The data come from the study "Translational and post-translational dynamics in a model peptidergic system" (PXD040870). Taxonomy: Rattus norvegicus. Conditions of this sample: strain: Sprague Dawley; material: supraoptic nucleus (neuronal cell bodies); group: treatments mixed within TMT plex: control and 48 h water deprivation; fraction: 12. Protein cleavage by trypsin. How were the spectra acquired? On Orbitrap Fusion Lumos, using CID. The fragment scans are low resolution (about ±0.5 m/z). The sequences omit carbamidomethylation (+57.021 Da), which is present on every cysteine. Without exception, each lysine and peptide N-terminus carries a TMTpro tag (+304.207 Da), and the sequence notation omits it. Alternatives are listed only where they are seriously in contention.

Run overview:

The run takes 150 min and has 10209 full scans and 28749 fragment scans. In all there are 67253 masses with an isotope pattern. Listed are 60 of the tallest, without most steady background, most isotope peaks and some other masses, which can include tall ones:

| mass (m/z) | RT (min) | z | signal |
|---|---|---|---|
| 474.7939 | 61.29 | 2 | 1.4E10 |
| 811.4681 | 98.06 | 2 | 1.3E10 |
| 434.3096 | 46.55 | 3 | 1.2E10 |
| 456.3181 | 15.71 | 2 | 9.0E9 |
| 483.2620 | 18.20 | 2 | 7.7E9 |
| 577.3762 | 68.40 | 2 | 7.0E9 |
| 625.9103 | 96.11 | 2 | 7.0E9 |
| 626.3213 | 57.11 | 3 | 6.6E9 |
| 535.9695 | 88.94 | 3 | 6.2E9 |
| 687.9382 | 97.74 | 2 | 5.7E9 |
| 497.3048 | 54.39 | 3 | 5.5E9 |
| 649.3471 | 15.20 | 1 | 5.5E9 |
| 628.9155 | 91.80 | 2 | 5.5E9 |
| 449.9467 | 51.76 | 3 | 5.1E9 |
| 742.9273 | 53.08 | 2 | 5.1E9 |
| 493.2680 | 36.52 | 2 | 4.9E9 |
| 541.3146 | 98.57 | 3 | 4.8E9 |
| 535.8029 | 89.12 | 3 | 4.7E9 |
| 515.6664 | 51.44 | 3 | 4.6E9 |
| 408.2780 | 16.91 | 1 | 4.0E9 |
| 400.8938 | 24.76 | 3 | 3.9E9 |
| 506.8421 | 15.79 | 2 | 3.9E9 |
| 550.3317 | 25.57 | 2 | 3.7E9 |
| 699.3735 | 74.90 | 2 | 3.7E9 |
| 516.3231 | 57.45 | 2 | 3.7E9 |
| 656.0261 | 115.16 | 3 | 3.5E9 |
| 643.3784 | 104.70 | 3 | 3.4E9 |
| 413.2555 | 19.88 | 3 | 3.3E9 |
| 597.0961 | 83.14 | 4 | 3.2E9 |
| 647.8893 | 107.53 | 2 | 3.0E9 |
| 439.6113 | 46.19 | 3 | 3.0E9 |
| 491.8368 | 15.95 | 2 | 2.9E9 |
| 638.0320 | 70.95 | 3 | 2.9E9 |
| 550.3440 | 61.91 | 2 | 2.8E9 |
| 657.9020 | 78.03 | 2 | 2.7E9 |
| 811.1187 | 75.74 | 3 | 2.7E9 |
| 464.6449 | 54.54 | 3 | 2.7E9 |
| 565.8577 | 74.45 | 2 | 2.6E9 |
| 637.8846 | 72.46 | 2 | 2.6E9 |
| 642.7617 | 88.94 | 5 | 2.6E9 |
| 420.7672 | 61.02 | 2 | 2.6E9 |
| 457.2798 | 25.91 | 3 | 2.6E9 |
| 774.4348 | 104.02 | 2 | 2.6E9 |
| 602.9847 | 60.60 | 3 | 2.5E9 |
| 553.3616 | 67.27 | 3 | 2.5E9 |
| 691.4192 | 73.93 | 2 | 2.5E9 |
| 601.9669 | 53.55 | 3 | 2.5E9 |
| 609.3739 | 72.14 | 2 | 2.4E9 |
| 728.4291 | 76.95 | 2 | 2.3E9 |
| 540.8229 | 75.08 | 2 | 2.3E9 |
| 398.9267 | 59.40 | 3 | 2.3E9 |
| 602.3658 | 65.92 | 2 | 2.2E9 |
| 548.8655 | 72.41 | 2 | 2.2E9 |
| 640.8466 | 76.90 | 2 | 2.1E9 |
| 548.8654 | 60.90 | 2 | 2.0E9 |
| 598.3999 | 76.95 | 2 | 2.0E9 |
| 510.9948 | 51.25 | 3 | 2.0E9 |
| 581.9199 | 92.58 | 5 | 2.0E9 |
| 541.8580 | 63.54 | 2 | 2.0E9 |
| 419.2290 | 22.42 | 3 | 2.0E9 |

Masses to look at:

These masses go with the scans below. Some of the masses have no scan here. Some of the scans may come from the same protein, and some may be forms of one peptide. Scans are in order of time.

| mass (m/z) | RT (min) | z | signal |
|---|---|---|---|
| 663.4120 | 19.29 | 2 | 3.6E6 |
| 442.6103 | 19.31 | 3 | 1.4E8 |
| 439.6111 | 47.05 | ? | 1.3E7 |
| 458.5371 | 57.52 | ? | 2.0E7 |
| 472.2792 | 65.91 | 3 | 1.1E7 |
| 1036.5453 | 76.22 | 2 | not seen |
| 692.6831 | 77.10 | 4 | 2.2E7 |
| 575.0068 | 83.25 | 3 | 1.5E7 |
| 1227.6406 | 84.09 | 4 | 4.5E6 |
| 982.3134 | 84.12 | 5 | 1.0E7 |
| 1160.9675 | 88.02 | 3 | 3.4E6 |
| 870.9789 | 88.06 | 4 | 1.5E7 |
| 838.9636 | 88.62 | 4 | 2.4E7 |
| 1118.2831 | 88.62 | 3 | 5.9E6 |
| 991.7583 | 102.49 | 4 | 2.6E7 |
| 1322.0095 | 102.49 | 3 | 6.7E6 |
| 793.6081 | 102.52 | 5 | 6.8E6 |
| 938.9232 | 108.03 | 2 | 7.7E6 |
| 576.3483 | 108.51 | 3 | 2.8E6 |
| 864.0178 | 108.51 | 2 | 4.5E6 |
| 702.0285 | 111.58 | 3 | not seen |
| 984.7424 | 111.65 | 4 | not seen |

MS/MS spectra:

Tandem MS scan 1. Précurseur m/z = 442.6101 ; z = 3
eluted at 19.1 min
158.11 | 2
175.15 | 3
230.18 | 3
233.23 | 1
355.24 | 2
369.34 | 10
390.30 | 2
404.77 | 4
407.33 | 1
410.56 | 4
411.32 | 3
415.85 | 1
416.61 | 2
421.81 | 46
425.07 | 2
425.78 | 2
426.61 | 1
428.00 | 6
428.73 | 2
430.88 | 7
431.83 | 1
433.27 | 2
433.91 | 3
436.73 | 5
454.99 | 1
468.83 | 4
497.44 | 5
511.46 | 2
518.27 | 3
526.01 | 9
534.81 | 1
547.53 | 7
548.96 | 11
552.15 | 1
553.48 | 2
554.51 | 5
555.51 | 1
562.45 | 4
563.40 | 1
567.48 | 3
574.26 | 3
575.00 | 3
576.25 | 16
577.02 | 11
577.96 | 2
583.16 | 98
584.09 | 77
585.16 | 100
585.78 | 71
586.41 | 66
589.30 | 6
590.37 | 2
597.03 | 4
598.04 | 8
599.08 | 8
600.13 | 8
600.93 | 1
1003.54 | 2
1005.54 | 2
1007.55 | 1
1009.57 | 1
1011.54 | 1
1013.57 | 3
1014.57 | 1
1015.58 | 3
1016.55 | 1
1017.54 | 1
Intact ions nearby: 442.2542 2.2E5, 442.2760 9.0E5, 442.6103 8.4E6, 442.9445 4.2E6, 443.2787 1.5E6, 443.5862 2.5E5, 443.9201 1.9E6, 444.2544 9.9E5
Ions assigned: y(1) at 175.15, b(1)++ at 369.34, b(2)++ at 404.77, b(3)++ at 433.27, prec-H2O+++ at 436.73, b(4)++ at 468.83, b(5)++ at 497.44, y(6) at 518.27, b(6)++ at 526.01, b(7)++ at 576.25, y(7) at 589.30, y(7) isotope at 590.37
Best candidate: KAGAGGTR [fairly high, 90%]
Source protein: Neurofilament heavy polypeptide (Nefh, P16884)

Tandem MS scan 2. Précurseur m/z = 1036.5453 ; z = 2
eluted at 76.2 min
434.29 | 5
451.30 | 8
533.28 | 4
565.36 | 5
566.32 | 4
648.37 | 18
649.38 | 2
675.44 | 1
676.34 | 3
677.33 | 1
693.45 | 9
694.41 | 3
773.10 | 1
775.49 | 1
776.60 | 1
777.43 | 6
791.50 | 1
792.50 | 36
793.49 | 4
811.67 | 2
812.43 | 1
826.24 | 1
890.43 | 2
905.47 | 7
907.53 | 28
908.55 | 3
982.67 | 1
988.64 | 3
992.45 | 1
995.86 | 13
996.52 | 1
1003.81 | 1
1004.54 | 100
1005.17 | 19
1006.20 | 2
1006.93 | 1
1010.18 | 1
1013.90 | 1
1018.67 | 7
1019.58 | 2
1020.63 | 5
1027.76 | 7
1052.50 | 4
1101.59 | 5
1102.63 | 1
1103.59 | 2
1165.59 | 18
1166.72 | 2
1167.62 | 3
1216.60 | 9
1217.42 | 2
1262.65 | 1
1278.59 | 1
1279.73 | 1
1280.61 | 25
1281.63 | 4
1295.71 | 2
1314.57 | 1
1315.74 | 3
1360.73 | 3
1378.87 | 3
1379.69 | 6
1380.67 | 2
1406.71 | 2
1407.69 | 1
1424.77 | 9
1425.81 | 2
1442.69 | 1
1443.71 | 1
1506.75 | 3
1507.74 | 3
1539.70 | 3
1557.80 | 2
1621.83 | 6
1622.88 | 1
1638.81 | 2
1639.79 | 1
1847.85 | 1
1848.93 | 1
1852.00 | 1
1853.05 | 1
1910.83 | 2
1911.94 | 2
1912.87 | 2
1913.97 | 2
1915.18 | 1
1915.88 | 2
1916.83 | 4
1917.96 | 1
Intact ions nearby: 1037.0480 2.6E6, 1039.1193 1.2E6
Ions assigned: y(1) at 451.30, b(2) at 533.28, y(2) at 565.36, b(3) at 648.37, b(3) isotope at 649.38, y(3)-NH3 at 676.34, y(3)-NH3 isotope at 677.33, y(3) at 693.45, y(3) isotope at 694.41, b(4) at 777.43, y(4) at 792.50, y(4) isotope at 793.49, y(5)-NH3 at 890.43, b(5) at 905.47, y(5) at 907.53, y(5) isotope at 908.55, y(6) at 1020.63, prec-H2O++ at 1027.76, b(6) at 1052.50, b(7) at 1165.59, b(7) isotope at 1166.72, y(7) at 1167.62, b(8) at 1280.61, b(8) isotope at 1281.63, y(8) at 1295.71, b(9) at 1379.69, b(9) isotope at 1380.67, y(9) at 1424.77, y(9) isotope at 1425.81, b(10) at 1507.74, y(10) at 1539.70, y(11) at 1638.81, y(11) isotope at 1639.79
Best candidate: EVDEQM[+15.9949]LN[+0.9840]VQNK [fairly high, 90%] / EVDEQM[+15.9949]LNVQN[+0.9840]K [very low, 5%]
The peaks do not settle the modification site.
Source protein: Tubulin beta-2A chain (Tubb2a, P85108) (or a close relative)

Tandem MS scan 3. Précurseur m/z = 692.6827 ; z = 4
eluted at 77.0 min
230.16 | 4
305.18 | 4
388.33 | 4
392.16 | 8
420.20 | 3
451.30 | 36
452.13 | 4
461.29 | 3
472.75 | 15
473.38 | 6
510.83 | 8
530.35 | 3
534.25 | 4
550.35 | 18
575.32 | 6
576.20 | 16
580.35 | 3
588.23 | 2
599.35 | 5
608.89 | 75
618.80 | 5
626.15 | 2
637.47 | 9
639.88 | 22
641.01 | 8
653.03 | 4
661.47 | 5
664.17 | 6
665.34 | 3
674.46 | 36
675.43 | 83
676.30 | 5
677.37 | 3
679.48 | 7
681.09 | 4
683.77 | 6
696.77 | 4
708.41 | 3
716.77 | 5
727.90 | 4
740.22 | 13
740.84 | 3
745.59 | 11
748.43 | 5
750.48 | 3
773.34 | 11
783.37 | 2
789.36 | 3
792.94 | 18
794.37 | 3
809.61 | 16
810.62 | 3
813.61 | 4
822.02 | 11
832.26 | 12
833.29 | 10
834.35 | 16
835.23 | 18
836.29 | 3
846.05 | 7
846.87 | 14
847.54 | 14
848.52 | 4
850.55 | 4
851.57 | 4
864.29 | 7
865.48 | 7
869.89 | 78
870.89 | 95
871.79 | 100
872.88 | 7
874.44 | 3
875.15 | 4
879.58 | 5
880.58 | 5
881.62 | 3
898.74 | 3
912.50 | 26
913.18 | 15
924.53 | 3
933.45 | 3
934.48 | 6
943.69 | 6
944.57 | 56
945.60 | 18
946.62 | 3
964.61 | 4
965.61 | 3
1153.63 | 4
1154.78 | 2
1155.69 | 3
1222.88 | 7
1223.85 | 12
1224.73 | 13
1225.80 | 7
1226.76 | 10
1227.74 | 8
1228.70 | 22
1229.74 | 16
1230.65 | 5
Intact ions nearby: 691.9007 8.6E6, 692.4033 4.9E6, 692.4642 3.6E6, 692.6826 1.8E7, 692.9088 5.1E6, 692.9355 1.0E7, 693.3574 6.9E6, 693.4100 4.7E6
Ions assigned: b(1) at 392.16, y(1) at 451.30, y(1) isotope at 452.13, a(2) at 461.29, y(6)++ at 472.75, y(2) at 550.35, b(3) at 588.23, b(8)+++ at 608.89, b(6)++ at 639.88, y(3) at 679.48, b(12)+++ at 740.22, y(8)++ at 745.59, y(4) at 750.48, b(13)+++ at 773.34, y(13)+++ at 792.94, y(5) at 847.54, y(5) isotope at 848.52, b(8)++ at 912.50, y(6) at 944.57, y(6) isotope at 945.60
Best candidate: SPVKEEIKPPAEVK [high, 99%]
Source protein: Neurofilament heavy polypeptide (Nefh, P16884)

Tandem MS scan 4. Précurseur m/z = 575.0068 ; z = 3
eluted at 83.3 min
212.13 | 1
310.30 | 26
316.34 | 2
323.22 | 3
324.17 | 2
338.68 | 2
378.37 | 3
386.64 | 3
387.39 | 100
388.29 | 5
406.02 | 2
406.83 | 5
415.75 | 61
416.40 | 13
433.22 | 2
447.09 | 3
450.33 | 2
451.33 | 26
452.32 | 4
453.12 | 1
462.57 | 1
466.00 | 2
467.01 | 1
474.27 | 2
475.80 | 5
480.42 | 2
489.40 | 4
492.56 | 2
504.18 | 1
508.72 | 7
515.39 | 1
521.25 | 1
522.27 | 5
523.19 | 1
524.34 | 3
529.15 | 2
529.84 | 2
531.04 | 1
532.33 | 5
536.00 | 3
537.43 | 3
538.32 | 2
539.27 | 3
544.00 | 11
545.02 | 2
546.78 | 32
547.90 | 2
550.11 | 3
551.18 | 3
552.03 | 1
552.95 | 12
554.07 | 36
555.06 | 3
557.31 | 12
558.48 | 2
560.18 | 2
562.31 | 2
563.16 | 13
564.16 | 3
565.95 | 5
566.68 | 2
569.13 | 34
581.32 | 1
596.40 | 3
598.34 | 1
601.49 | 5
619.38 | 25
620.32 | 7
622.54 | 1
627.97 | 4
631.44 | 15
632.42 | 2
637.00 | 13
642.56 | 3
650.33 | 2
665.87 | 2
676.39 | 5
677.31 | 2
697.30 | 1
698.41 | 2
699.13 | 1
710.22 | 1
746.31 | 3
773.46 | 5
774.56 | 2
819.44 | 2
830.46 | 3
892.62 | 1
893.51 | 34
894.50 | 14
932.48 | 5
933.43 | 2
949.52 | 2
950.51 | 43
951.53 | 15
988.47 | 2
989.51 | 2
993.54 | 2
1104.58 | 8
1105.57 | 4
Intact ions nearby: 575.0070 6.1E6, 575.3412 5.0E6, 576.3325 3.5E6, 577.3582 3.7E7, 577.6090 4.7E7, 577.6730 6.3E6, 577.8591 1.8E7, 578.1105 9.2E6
Ions assigned: y(3)++ at 310.30, y(4)++ at 338.68, y(5)++ at 387.39, y(6)++ at 415.75, b(1) at 433.22, y(1) at 451.33, y(1) isotope at 452.32, b(6)++ at 475.80, y(7)++ at 489.40, y(2) at 522.27, y(2) isotope at 523.19, b(7)++ at 524.34, b(2) at 532.33, b(8)-H2O++ at 544.00, y(8)++ at 546.78, b(8)++ at 552.95, prec-H2O+++ at 569.13, y(9)++ at 596.40, y(3) at 619.38, y(3) isotope at 620.32, b(3) at 631.44, b(3) isotope at 632.42, b(10)++ at 637.00, y(4) at 676.39, y(4) isotope at 677.31, y(5) at 773.46, y(5) isotope at 774.56, y(6) at 830.46, b(5) at 893.51, b(5) isotope at 894.50, b(6)-H2O at 932.48, b(6)-H2O isotope at 933.43, b(6) at 950.51, b(6) isotope at 951.53, b(8) at 1104.58, b(8) isotope at 1105.57
Best candidate: QVVN[+0.9840]FGPGPAK [high, 99%]
Source protein: Phosphoserine aminotransferase (Psat1, A0A0G2KAC0)

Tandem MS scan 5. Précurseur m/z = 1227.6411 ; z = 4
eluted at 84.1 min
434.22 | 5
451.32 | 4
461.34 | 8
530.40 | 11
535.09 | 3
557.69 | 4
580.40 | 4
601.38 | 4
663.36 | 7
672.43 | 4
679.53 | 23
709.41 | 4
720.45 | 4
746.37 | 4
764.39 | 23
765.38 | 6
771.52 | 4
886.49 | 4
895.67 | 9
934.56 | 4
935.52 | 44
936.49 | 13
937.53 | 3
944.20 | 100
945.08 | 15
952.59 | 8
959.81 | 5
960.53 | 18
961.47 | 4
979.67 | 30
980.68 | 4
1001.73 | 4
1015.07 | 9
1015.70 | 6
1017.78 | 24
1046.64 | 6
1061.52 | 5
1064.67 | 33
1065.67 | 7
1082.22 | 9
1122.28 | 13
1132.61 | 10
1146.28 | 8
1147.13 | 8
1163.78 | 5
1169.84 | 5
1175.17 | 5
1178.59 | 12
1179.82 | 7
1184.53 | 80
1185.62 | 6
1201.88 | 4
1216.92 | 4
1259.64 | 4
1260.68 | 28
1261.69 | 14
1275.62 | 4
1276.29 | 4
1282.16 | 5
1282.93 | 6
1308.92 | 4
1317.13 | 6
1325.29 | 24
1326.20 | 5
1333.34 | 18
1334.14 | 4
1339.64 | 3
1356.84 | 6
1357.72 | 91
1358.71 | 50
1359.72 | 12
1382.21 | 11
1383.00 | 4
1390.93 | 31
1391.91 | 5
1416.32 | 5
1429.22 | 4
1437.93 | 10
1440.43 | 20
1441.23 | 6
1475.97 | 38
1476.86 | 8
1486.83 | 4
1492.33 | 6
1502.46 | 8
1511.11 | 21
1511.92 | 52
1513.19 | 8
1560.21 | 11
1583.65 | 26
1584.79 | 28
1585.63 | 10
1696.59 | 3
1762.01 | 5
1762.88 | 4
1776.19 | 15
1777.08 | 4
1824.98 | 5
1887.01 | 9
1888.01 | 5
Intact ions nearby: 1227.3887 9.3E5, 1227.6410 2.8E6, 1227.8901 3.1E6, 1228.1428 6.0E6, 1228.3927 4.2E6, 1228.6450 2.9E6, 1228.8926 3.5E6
Ions assigned: b(1) at 434.22, y(1) at 451.32, y(2) at 580.40, b(3) at 663.36, y(9)++ or b(10)++ at 679.53, y(3) at 709.41, b(4)-H2O at 746.37, b(4) at 764.39, b(4) isotope at 765.38, b(11)++ or y(10)++ at 895.67, y(5) at 935.52, y(5) isotope at 936.49, y(11)++ at 944.20, b(6) at 960.53, b(6) isotope at 961.47, y(12)++ at 979.67, y(13)++ at 1015.07, b(13)++ at 1017.78, b(7) at 1061.52, y(6) or y(14)++ at 1064.67, b(14)++ at 1082.22, y(15)++ at 1122.28, b(8) at 1132.61, y(23)+++ or b(24)+++ at 1184.53, y(8) or b(9) at 1260.68, b(17)++ at 1275.62, y(18)++ at 1308.92, b(28)+++ at 1325.29, b(18)++ at 1333.34, y(9) or b(10) at 1357.72, b(19)++ at 1390.93, y(20)++ at 1437.93, b(20)++ at 1440.43, b(21)++ at 1475.97, b(22)++ at 1511.11, y(22)++ or b(23)++ at 1560.21, a(11) at 1762.01, y(23)++ or b(24)++ at 1776.19, y(11) at 1887.01, y(11) isotope at 1888.01
Best candidate: ETQTPVTAQPKEDEEEEDDVAAPKPPVEPEEEK [high, 99%]
Source protein: Isoform 2B of Cytoplasmic dynein 1 intermediate chain 2 (Dync1i2, Q62871-2) (or a close relative)

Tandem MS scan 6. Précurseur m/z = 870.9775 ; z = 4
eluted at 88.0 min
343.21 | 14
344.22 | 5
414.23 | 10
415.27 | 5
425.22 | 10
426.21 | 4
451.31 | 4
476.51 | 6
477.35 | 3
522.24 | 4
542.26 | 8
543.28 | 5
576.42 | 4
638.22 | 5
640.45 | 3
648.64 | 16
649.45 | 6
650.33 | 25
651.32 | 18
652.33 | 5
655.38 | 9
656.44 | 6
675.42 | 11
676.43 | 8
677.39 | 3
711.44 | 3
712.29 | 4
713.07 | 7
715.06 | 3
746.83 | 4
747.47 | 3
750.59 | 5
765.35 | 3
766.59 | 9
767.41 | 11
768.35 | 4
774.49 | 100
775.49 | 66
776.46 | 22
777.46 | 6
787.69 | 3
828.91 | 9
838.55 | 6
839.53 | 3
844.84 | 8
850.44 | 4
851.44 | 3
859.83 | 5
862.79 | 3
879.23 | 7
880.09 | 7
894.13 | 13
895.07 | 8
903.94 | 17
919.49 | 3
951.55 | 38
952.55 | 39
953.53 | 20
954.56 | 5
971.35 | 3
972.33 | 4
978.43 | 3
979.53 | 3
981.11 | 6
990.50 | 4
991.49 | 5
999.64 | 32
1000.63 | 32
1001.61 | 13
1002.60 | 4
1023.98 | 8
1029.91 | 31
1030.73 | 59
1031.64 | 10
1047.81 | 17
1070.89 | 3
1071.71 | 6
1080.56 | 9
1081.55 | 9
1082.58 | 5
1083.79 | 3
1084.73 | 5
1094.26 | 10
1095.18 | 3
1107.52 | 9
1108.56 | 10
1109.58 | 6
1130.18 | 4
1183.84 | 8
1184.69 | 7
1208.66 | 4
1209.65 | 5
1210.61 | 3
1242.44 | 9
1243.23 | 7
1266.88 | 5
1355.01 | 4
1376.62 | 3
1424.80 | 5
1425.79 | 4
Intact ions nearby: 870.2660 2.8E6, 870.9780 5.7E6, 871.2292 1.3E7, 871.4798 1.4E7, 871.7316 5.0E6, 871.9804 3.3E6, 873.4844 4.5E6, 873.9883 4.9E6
Ions assigned: y(3) at 343.21, y(4) at 414.23, y(5) at 542.26, b(3) at 576.42, y(6) at 655.38, b(4) at 675.42, b(5) at 774.49, y(9) at 951.55, y(20)++ at 981.11, b(7) at 999.64, y(21)++ at 1029.91, b(18)++ at 1030.73, y(10) at 1080.56, y(11) at 1208.66
Best candidate: TAVVVPQPQAQPATAPQAAAAQEPAQIQAPAR [high, 99%]
Source protein: a variant or close relative of AP2-associated protein kinase 1 (Aak1, A0A8I6A6D5)

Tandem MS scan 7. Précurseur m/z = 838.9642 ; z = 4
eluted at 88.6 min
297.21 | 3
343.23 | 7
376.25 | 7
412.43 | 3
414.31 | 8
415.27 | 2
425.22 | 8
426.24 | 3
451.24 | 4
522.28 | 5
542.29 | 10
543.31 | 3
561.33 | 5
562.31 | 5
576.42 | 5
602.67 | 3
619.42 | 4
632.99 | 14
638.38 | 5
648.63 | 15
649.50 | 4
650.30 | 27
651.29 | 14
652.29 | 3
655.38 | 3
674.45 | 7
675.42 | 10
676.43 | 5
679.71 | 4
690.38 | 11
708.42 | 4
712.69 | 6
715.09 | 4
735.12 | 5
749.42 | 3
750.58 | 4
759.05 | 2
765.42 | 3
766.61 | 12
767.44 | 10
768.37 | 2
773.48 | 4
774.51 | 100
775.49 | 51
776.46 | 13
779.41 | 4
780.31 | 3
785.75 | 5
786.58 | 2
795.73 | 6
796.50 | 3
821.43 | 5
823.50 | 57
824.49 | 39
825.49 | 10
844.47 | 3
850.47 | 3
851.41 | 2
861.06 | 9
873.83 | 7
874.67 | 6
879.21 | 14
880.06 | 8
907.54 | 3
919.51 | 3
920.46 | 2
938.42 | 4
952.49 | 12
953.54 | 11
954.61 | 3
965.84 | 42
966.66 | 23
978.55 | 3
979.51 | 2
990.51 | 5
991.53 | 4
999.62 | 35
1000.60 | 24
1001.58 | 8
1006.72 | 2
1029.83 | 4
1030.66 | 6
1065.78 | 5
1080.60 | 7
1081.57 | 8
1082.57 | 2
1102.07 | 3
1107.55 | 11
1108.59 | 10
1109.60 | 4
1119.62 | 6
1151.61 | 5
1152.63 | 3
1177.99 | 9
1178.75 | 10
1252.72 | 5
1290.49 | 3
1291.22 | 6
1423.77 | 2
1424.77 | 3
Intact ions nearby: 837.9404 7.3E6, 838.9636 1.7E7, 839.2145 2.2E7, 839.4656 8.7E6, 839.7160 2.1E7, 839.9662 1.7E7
Ions assigned: y(3) at 343.23, y(4) at 414.31, y(4) isotope at 415.27, y(5) at 542.29, y(5) isotope at 543.31, b(10)++ at 648.63, y(6) at 655.38, b(4) at 675.42, b(4) isotope at 676.43, y(7)-H2O at 708.42, b(5) at 774.51, b(5) isotope at 775.49, y(8) at 823.50, y(8) isotope at 824.49, y(9) at 952.49, y(20)++ at 965.84, b(7) at 999.62, b(7) isotope at 1000.60, y(10) at 1080.60, y(11) at 1151.61, y(11) isotope at 1152.63, y(24)++ at 1177.99, b(11) at 1423.77, b(11) isotope at 1424.77
Best candidate: TAVVVPQPQAQPATAPQAAAAQEPAIQAPAR [high, 99%]
Source protein: AP2-associated protein kinase 1 (Aak1, A0A8I6A6D5)

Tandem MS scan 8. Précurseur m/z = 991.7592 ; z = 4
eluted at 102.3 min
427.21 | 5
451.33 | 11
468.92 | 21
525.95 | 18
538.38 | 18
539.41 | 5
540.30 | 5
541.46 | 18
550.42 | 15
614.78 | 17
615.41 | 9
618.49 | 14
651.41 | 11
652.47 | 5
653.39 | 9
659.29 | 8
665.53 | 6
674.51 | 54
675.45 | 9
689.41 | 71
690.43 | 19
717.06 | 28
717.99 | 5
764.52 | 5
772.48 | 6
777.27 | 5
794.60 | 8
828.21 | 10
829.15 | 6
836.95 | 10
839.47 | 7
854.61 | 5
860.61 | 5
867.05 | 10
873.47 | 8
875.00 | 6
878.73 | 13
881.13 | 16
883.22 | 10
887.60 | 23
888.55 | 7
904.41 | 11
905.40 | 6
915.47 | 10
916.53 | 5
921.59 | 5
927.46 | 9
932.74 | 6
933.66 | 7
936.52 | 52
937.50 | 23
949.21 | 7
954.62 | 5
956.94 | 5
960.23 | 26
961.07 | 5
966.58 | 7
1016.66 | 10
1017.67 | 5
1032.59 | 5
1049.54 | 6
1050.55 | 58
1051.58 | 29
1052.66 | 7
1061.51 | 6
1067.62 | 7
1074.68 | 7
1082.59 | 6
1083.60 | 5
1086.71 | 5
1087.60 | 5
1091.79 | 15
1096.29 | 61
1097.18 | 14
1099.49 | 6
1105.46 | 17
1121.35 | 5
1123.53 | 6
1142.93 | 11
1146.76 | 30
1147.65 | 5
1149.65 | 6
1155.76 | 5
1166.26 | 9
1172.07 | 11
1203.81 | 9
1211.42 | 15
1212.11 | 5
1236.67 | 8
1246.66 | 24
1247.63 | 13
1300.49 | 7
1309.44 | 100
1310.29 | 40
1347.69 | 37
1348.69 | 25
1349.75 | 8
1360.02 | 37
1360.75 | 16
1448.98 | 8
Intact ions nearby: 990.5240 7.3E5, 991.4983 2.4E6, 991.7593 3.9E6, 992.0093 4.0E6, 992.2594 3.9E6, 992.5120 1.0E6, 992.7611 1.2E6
Ions assigned: y(1) at 451.33, y(6)++ at 468.92, y(7)++ at 525.95, y(2) at 538.38, y(2) isotope at 539.41, b(3) at 618.49, y(3) at 653.39, b(10)++ at 674.51, b(4) at 689.41, b(4) isotope at 690.43, y(4)-H2O at 764.52, y(5) at 839.47, y(14)++ at 883.22, b(14)++ or a(6) at 887.60, b(6) at 915.47, b(6) isotope at 916.53, y(6) at 936.52, y(6) isotope at 937.50, b(7) at 1016.66, b(7) isotope at 1017.67, y(7)-H2O at 1032.59, y(7) at 1050.55, y(7) isotope at 1051.58, b(18)-H2O++ at 1091.79, y(18)++ at 1096.29, y(19)++ at 1146.76, y(8) at 1149.65, y(20)++ at 1211.42, y(9) at 1236.67, b(9) at 1246.66, b(9) isotope at 1247.63, y(22)++ at 1309.44, b(10) at 1347.69, b(10) isotope at 1348.69, y(23)++ at 1360.02
Best candidate: AELAPETTETPVETPETVQATDLSVNPGEDSK [high, 99%]
Source protein: Proline-rich transmembrane protein 2 (Prrt2, D3ZFB6)

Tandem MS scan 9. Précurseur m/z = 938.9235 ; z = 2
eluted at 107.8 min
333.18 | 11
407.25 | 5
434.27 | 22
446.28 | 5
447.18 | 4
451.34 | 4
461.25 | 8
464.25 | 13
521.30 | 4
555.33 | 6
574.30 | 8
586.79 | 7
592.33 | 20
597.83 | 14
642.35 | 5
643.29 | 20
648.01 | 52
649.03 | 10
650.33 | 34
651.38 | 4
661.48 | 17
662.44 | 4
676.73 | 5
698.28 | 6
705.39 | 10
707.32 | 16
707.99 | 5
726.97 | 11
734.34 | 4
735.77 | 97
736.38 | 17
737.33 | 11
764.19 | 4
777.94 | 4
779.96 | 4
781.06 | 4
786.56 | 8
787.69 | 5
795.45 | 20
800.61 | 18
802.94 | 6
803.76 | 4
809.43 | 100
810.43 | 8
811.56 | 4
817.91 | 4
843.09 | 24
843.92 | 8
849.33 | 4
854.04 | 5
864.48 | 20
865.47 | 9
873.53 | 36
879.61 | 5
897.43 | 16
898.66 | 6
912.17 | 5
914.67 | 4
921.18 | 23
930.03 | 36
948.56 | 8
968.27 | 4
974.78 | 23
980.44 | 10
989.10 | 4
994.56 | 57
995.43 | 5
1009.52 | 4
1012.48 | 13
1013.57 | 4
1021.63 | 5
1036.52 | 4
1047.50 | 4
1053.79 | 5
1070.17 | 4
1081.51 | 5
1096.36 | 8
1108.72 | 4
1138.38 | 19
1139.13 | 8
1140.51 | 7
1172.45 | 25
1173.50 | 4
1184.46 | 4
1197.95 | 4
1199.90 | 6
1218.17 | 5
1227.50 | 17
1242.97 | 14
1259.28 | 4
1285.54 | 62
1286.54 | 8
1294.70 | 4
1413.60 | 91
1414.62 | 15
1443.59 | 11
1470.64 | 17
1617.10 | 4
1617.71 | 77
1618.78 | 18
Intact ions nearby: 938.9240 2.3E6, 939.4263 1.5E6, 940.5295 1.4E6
Ions assigned: y(3) at 407.25, b(1) at 434.27, y(4)-H2O at 446.28, y(4) at 464.25, b(2) at 521.30, y(5)-H2O at 574.30, y(5) at 592.33, b(3) at 650.33, b(3) isotope at 651.38, y(6) at 705.39, b(4) at 737.33, y(7) at 865.47, b(5) at 897.43, prec-H2O++ at 930.03, y(8) at 980.44, b(6) at 1012.48, b(6) isotope at 1013.57, y(9) at 1140.51, b(7) at 1172.45, b(7) isotope at 1173.50, y(10) at 1227.50, b(8) at 1285.54, b(8) isotope at 1286.54, b(9) at 1413.60, b(9) isotope at 1414.62, y(12) at 1443.59, b(10) at 1470.64, b(11) at 1617.71, b(11) isotope at 1618.78
Best candidate: ESESCDCLQGFQL [medium, 75%] / ESESCDCLQGFQI [very low, 25%]
The sequence fits with Ile and with Leu.
Source protein: Tubulin beta-2A chain (Tubb2a, P85108) (or a close relative)

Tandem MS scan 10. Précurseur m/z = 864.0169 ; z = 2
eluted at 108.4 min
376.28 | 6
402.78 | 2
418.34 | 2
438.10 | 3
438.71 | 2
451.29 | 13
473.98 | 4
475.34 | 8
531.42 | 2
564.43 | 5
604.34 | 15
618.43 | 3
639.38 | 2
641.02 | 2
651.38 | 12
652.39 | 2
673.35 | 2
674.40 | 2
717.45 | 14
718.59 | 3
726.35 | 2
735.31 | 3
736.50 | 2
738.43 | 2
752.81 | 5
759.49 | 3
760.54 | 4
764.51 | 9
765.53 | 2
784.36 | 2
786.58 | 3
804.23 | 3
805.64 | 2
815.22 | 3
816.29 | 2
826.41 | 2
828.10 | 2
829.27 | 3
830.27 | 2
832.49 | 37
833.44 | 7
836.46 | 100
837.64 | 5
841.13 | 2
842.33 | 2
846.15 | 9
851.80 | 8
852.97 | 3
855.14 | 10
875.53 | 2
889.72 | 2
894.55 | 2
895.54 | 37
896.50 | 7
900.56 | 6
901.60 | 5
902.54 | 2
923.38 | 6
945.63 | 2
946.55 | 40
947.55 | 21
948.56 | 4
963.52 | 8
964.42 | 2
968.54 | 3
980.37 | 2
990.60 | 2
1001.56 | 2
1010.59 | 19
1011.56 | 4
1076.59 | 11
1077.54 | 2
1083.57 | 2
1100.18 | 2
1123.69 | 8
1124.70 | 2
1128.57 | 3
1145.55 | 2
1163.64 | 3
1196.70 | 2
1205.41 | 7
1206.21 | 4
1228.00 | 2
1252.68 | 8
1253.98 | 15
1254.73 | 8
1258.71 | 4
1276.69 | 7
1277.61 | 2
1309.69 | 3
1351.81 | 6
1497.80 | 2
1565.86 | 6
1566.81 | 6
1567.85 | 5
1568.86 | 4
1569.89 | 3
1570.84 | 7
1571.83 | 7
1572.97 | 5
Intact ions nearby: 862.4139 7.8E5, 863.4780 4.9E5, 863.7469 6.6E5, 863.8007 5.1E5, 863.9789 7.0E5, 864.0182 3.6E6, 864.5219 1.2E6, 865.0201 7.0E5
Ions assigned: b(1) at 376.28, y(1) at 451.29, b(2) at 475.34, y(2) at 564.43, b(3) at 604.34, y(3) at 651.38, y(3) isotope at 652.39, b(4) at 717.45, b(4) isotope at 718.59, y(4) at 764.51, y(4) isotope at 765.53, b(5) at 832.49, b(5) isotope at 833.44, prec-H2O++ at 855.14, y(5) at 895.54, y(5) isotope at 896.50, b(6)-NH3 at 946.55, b(6)-NH3 isotope at 947.55, b(6) at 963.52, b(6) isotope at 964.42, y(6) at 1010.59, y(6) isotope at 1011.56, b(7) at 1076.59, b(7) isotope at 1077.54, y(7) at 1123.69, y(7) isotope at 1124.70, b(8) at 1163.64, y(8) at 1252.68, b(9)-H2O at 1258.71, b(9) at 1276.69, b(9) isotope at 1277.61, y(9) at 1351.81
Best candidate: AVELN[+0.9840]MISLK [high, 99%]
Source protein: Phosphoserine aminotransferase (Psat1, A0A0G2KAC0)

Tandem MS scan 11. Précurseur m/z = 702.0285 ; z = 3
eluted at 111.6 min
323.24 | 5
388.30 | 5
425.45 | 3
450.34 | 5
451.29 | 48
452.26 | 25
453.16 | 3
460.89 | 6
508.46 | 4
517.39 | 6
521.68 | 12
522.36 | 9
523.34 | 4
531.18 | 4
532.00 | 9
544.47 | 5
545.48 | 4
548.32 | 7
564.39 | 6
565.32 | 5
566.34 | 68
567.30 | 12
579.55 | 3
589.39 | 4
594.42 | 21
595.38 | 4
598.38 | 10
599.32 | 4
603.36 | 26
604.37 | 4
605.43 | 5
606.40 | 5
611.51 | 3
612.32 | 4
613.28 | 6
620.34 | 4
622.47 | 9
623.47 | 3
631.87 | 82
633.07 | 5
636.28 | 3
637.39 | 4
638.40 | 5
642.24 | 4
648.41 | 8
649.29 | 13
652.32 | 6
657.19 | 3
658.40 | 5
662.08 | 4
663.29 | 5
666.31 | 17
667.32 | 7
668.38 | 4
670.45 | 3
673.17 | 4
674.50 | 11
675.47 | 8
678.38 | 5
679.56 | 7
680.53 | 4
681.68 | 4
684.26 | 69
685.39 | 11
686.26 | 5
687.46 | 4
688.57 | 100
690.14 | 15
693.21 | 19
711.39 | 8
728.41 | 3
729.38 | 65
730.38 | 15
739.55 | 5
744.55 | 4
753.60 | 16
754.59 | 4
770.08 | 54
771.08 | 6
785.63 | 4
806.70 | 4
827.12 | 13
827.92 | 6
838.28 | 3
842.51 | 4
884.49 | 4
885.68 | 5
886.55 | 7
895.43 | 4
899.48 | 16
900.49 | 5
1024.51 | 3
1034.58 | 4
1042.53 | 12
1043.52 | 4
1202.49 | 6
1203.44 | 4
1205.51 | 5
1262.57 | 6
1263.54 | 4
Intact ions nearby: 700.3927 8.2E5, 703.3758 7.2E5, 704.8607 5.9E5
Ions assigned: y(1) at 451.29, b(6)++ at 521.68, y(6)++ at 532.00, y(2)-H2O at 548.32, y(2) at 566.34, y(2) isotope at 567.30, b(7)-H2O++ at 594.42, b(7)++ at 603.36, y(7)++ at 605.43, b(8)++ at 631.87, b(3) at 678.38, b(9)++ at 688.57, y(3)-H2O at 711.39, y(3) at 729.38, y(3) isotope at 730.38, b(10)++ at 770.08, y(11)++ at 827.12, y(4) at 842.51, b(5) at 895.43, y(5) at 899.48, y(5) isotope at 900.49, b(6)-H2O at 1024.51, b(6) at 1042.53, b(6) isotope at 1043.52, b(7) at 1205.51, b(8) at 1262.57, b(8) isotope at 1263.54
Best candidate: FPECGFYGLYDK [high, 99%]
Source protein: Serine/threonine-protein kinase D1 (Prkd1, Q9WTQ1) (or a close relative)

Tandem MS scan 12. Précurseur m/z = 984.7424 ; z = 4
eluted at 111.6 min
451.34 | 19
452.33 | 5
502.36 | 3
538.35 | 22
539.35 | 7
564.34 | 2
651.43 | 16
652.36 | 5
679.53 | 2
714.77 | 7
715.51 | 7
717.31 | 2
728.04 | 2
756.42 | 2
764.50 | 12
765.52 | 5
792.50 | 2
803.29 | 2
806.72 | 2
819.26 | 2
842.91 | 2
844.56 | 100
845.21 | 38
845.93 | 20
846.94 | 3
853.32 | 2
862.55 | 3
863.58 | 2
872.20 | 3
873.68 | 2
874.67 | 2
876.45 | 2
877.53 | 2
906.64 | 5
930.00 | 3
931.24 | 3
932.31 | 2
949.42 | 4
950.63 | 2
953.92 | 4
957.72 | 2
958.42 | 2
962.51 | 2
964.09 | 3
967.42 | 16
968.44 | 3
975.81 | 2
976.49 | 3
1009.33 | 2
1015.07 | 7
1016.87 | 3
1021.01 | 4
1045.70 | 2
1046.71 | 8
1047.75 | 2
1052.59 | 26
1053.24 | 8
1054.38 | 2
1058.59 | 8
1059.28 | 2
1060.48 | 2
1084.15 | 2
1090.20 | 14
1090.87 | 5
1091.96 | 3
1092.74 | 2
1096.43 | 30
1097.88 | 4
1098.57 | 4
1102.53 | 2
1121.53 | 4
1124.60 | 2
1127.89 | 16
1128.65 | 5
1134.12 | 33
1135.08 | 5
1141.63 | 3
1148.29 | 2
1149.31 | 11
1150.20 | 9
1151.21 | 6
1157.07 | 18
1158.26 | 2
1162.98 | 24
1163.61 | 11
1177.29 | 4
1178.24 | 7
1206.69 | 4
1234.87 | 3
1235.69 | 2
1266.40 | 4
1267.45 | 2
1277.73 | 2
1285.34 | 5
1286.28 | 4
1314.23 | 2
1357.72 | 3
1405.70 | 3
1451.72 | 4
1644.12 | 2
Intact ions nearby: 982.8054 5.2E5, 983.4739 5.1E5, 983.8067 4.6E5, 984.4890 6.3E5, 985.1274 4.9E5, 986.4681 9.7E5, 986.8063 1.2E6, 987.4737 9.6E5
Ions assigned: y(1) at 451.34, y(1) isotope at 452.33, y(2) at 538.35, y(2) isotope at 539.35, y(3) at 651.43, y(3) isotope at 652.36, y(4) at 764.50, y(4) isotope at 765.52, y(5) at 877.53, y(20)++ or y(29)+++ at 1096.43, b(17)++ at 1149.31
Best candidate: ESESCDCLQGFQLTHSLGGGTGSGMGTLLISK [fairly high, 90%]
Source protein: Tubulin beta-2A chain (Tubb2a, P85108) (or a close relative)

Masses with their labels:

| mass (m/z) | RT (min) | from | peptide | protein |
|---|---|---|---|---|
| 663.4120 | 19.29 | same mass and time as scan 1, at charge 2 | KAGAGGTR | Nefh |
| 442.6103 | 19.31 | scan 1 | KAGAGGTR | Nefh |
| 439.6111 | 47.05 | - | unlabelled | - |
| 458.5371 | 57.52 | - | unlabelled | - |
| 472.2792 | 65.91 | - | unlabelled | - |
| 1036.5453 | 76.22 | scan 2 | EVDEQM[+15.9949]LN[+0.9840]VQNK (site uncertain) | Tubb2a (or a close relative) |
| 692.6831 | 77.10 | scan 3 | SPVKEEIKPPAEVK | Nefh |
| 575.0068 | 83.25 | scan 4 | QVVN[+0.9840]FGPGPAK | Psat1 |
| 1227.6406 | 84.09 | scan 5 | ETQTPVTAQPKEDEEEEDDVAAPKPPVEPEEEK | Dync1i2 (or a close relative) |
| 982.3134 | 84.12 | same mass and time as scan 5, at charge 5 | ETQTPVTAQPKEDEEEEDDVAAPKPPVEPEEEK | Dync1i2 (or a close relative) |
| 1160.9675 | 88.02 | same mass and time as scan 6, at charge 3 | TAVVVPQPQAQPATAPQAAAAQEPAQIQAPAR | a variant or close relative of Aak1 |
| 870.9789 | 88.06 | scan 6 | TAVVVPQPQAQPATAPQAAAAQEPAQIQAPAR | a variant or close relative of Aak1 |
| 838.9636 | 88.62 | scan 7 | TAVVVPQPQAQPATAPQAAAAQEPAIQAPAR | Aak1 |
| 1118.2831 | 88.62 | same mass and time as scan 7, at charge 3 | TAVVVPQPQAQPATAPQAAAAQEPAIQAPAR | Aak1 |
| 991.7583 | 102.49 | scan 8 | AELAPETTETPVETPETVQATDLSVNPGEDSK | Prrt2 |
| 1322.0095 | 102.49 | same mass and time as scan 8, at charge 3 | AELAPETTETPVETPETVQATDLSVNPGEDSK | Prrt2 |
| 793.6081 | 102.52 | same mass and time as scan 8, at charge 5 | AELAPETTETPVETPETVQATDLSVNPGEDSK | Prrt2 |
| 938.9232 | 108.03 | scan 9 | ESESCDCLQGFQL (I or L uncertain) | Tubb2a (or a close relative) |
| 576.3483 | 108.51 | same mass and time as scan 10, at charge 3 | AVELN[+0.9840]MISLK | Psat1 |
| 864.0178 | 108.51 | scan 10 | AVELN[+0.9840]MISLK | Psat1 |
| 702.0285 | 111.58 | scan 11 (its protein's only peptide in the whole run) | FPECGFYGLYDK | Prkd1 (or a close relative) (rests on one peptide) |
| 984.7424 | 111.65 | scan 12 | ESESCDCLQGFQLTHSLGGGTGSGMGTLLISK | Tubb2a (or a close relative) |

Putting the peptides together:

- Scans 1 and 3: 2 peptides of Neurofilament heavy polypeptide (Nefh, P16884). These scans cover residues 31-38 and 788-801 of its 1072 residues.
- Scans 2, 9 and 12: 3 peptides of Tubulin beta-2A chain (Tubb2a, P85108). These scans cover residues 123-154 and 325-336 of its 445 residues. Each could also come from a close relative.
- Scans 4 and 10: 2 peptides of Phosphoserine aminotransferase (Psat1, A0A0G2KAC0). These scans cover residues 6-16 and 324-333 of its 370 residues.
- Scans 6 and 7: 2 peptides of AP2-associated protein kinase 1 (Aak1, A0A8I6A6D5) or of its close relatives.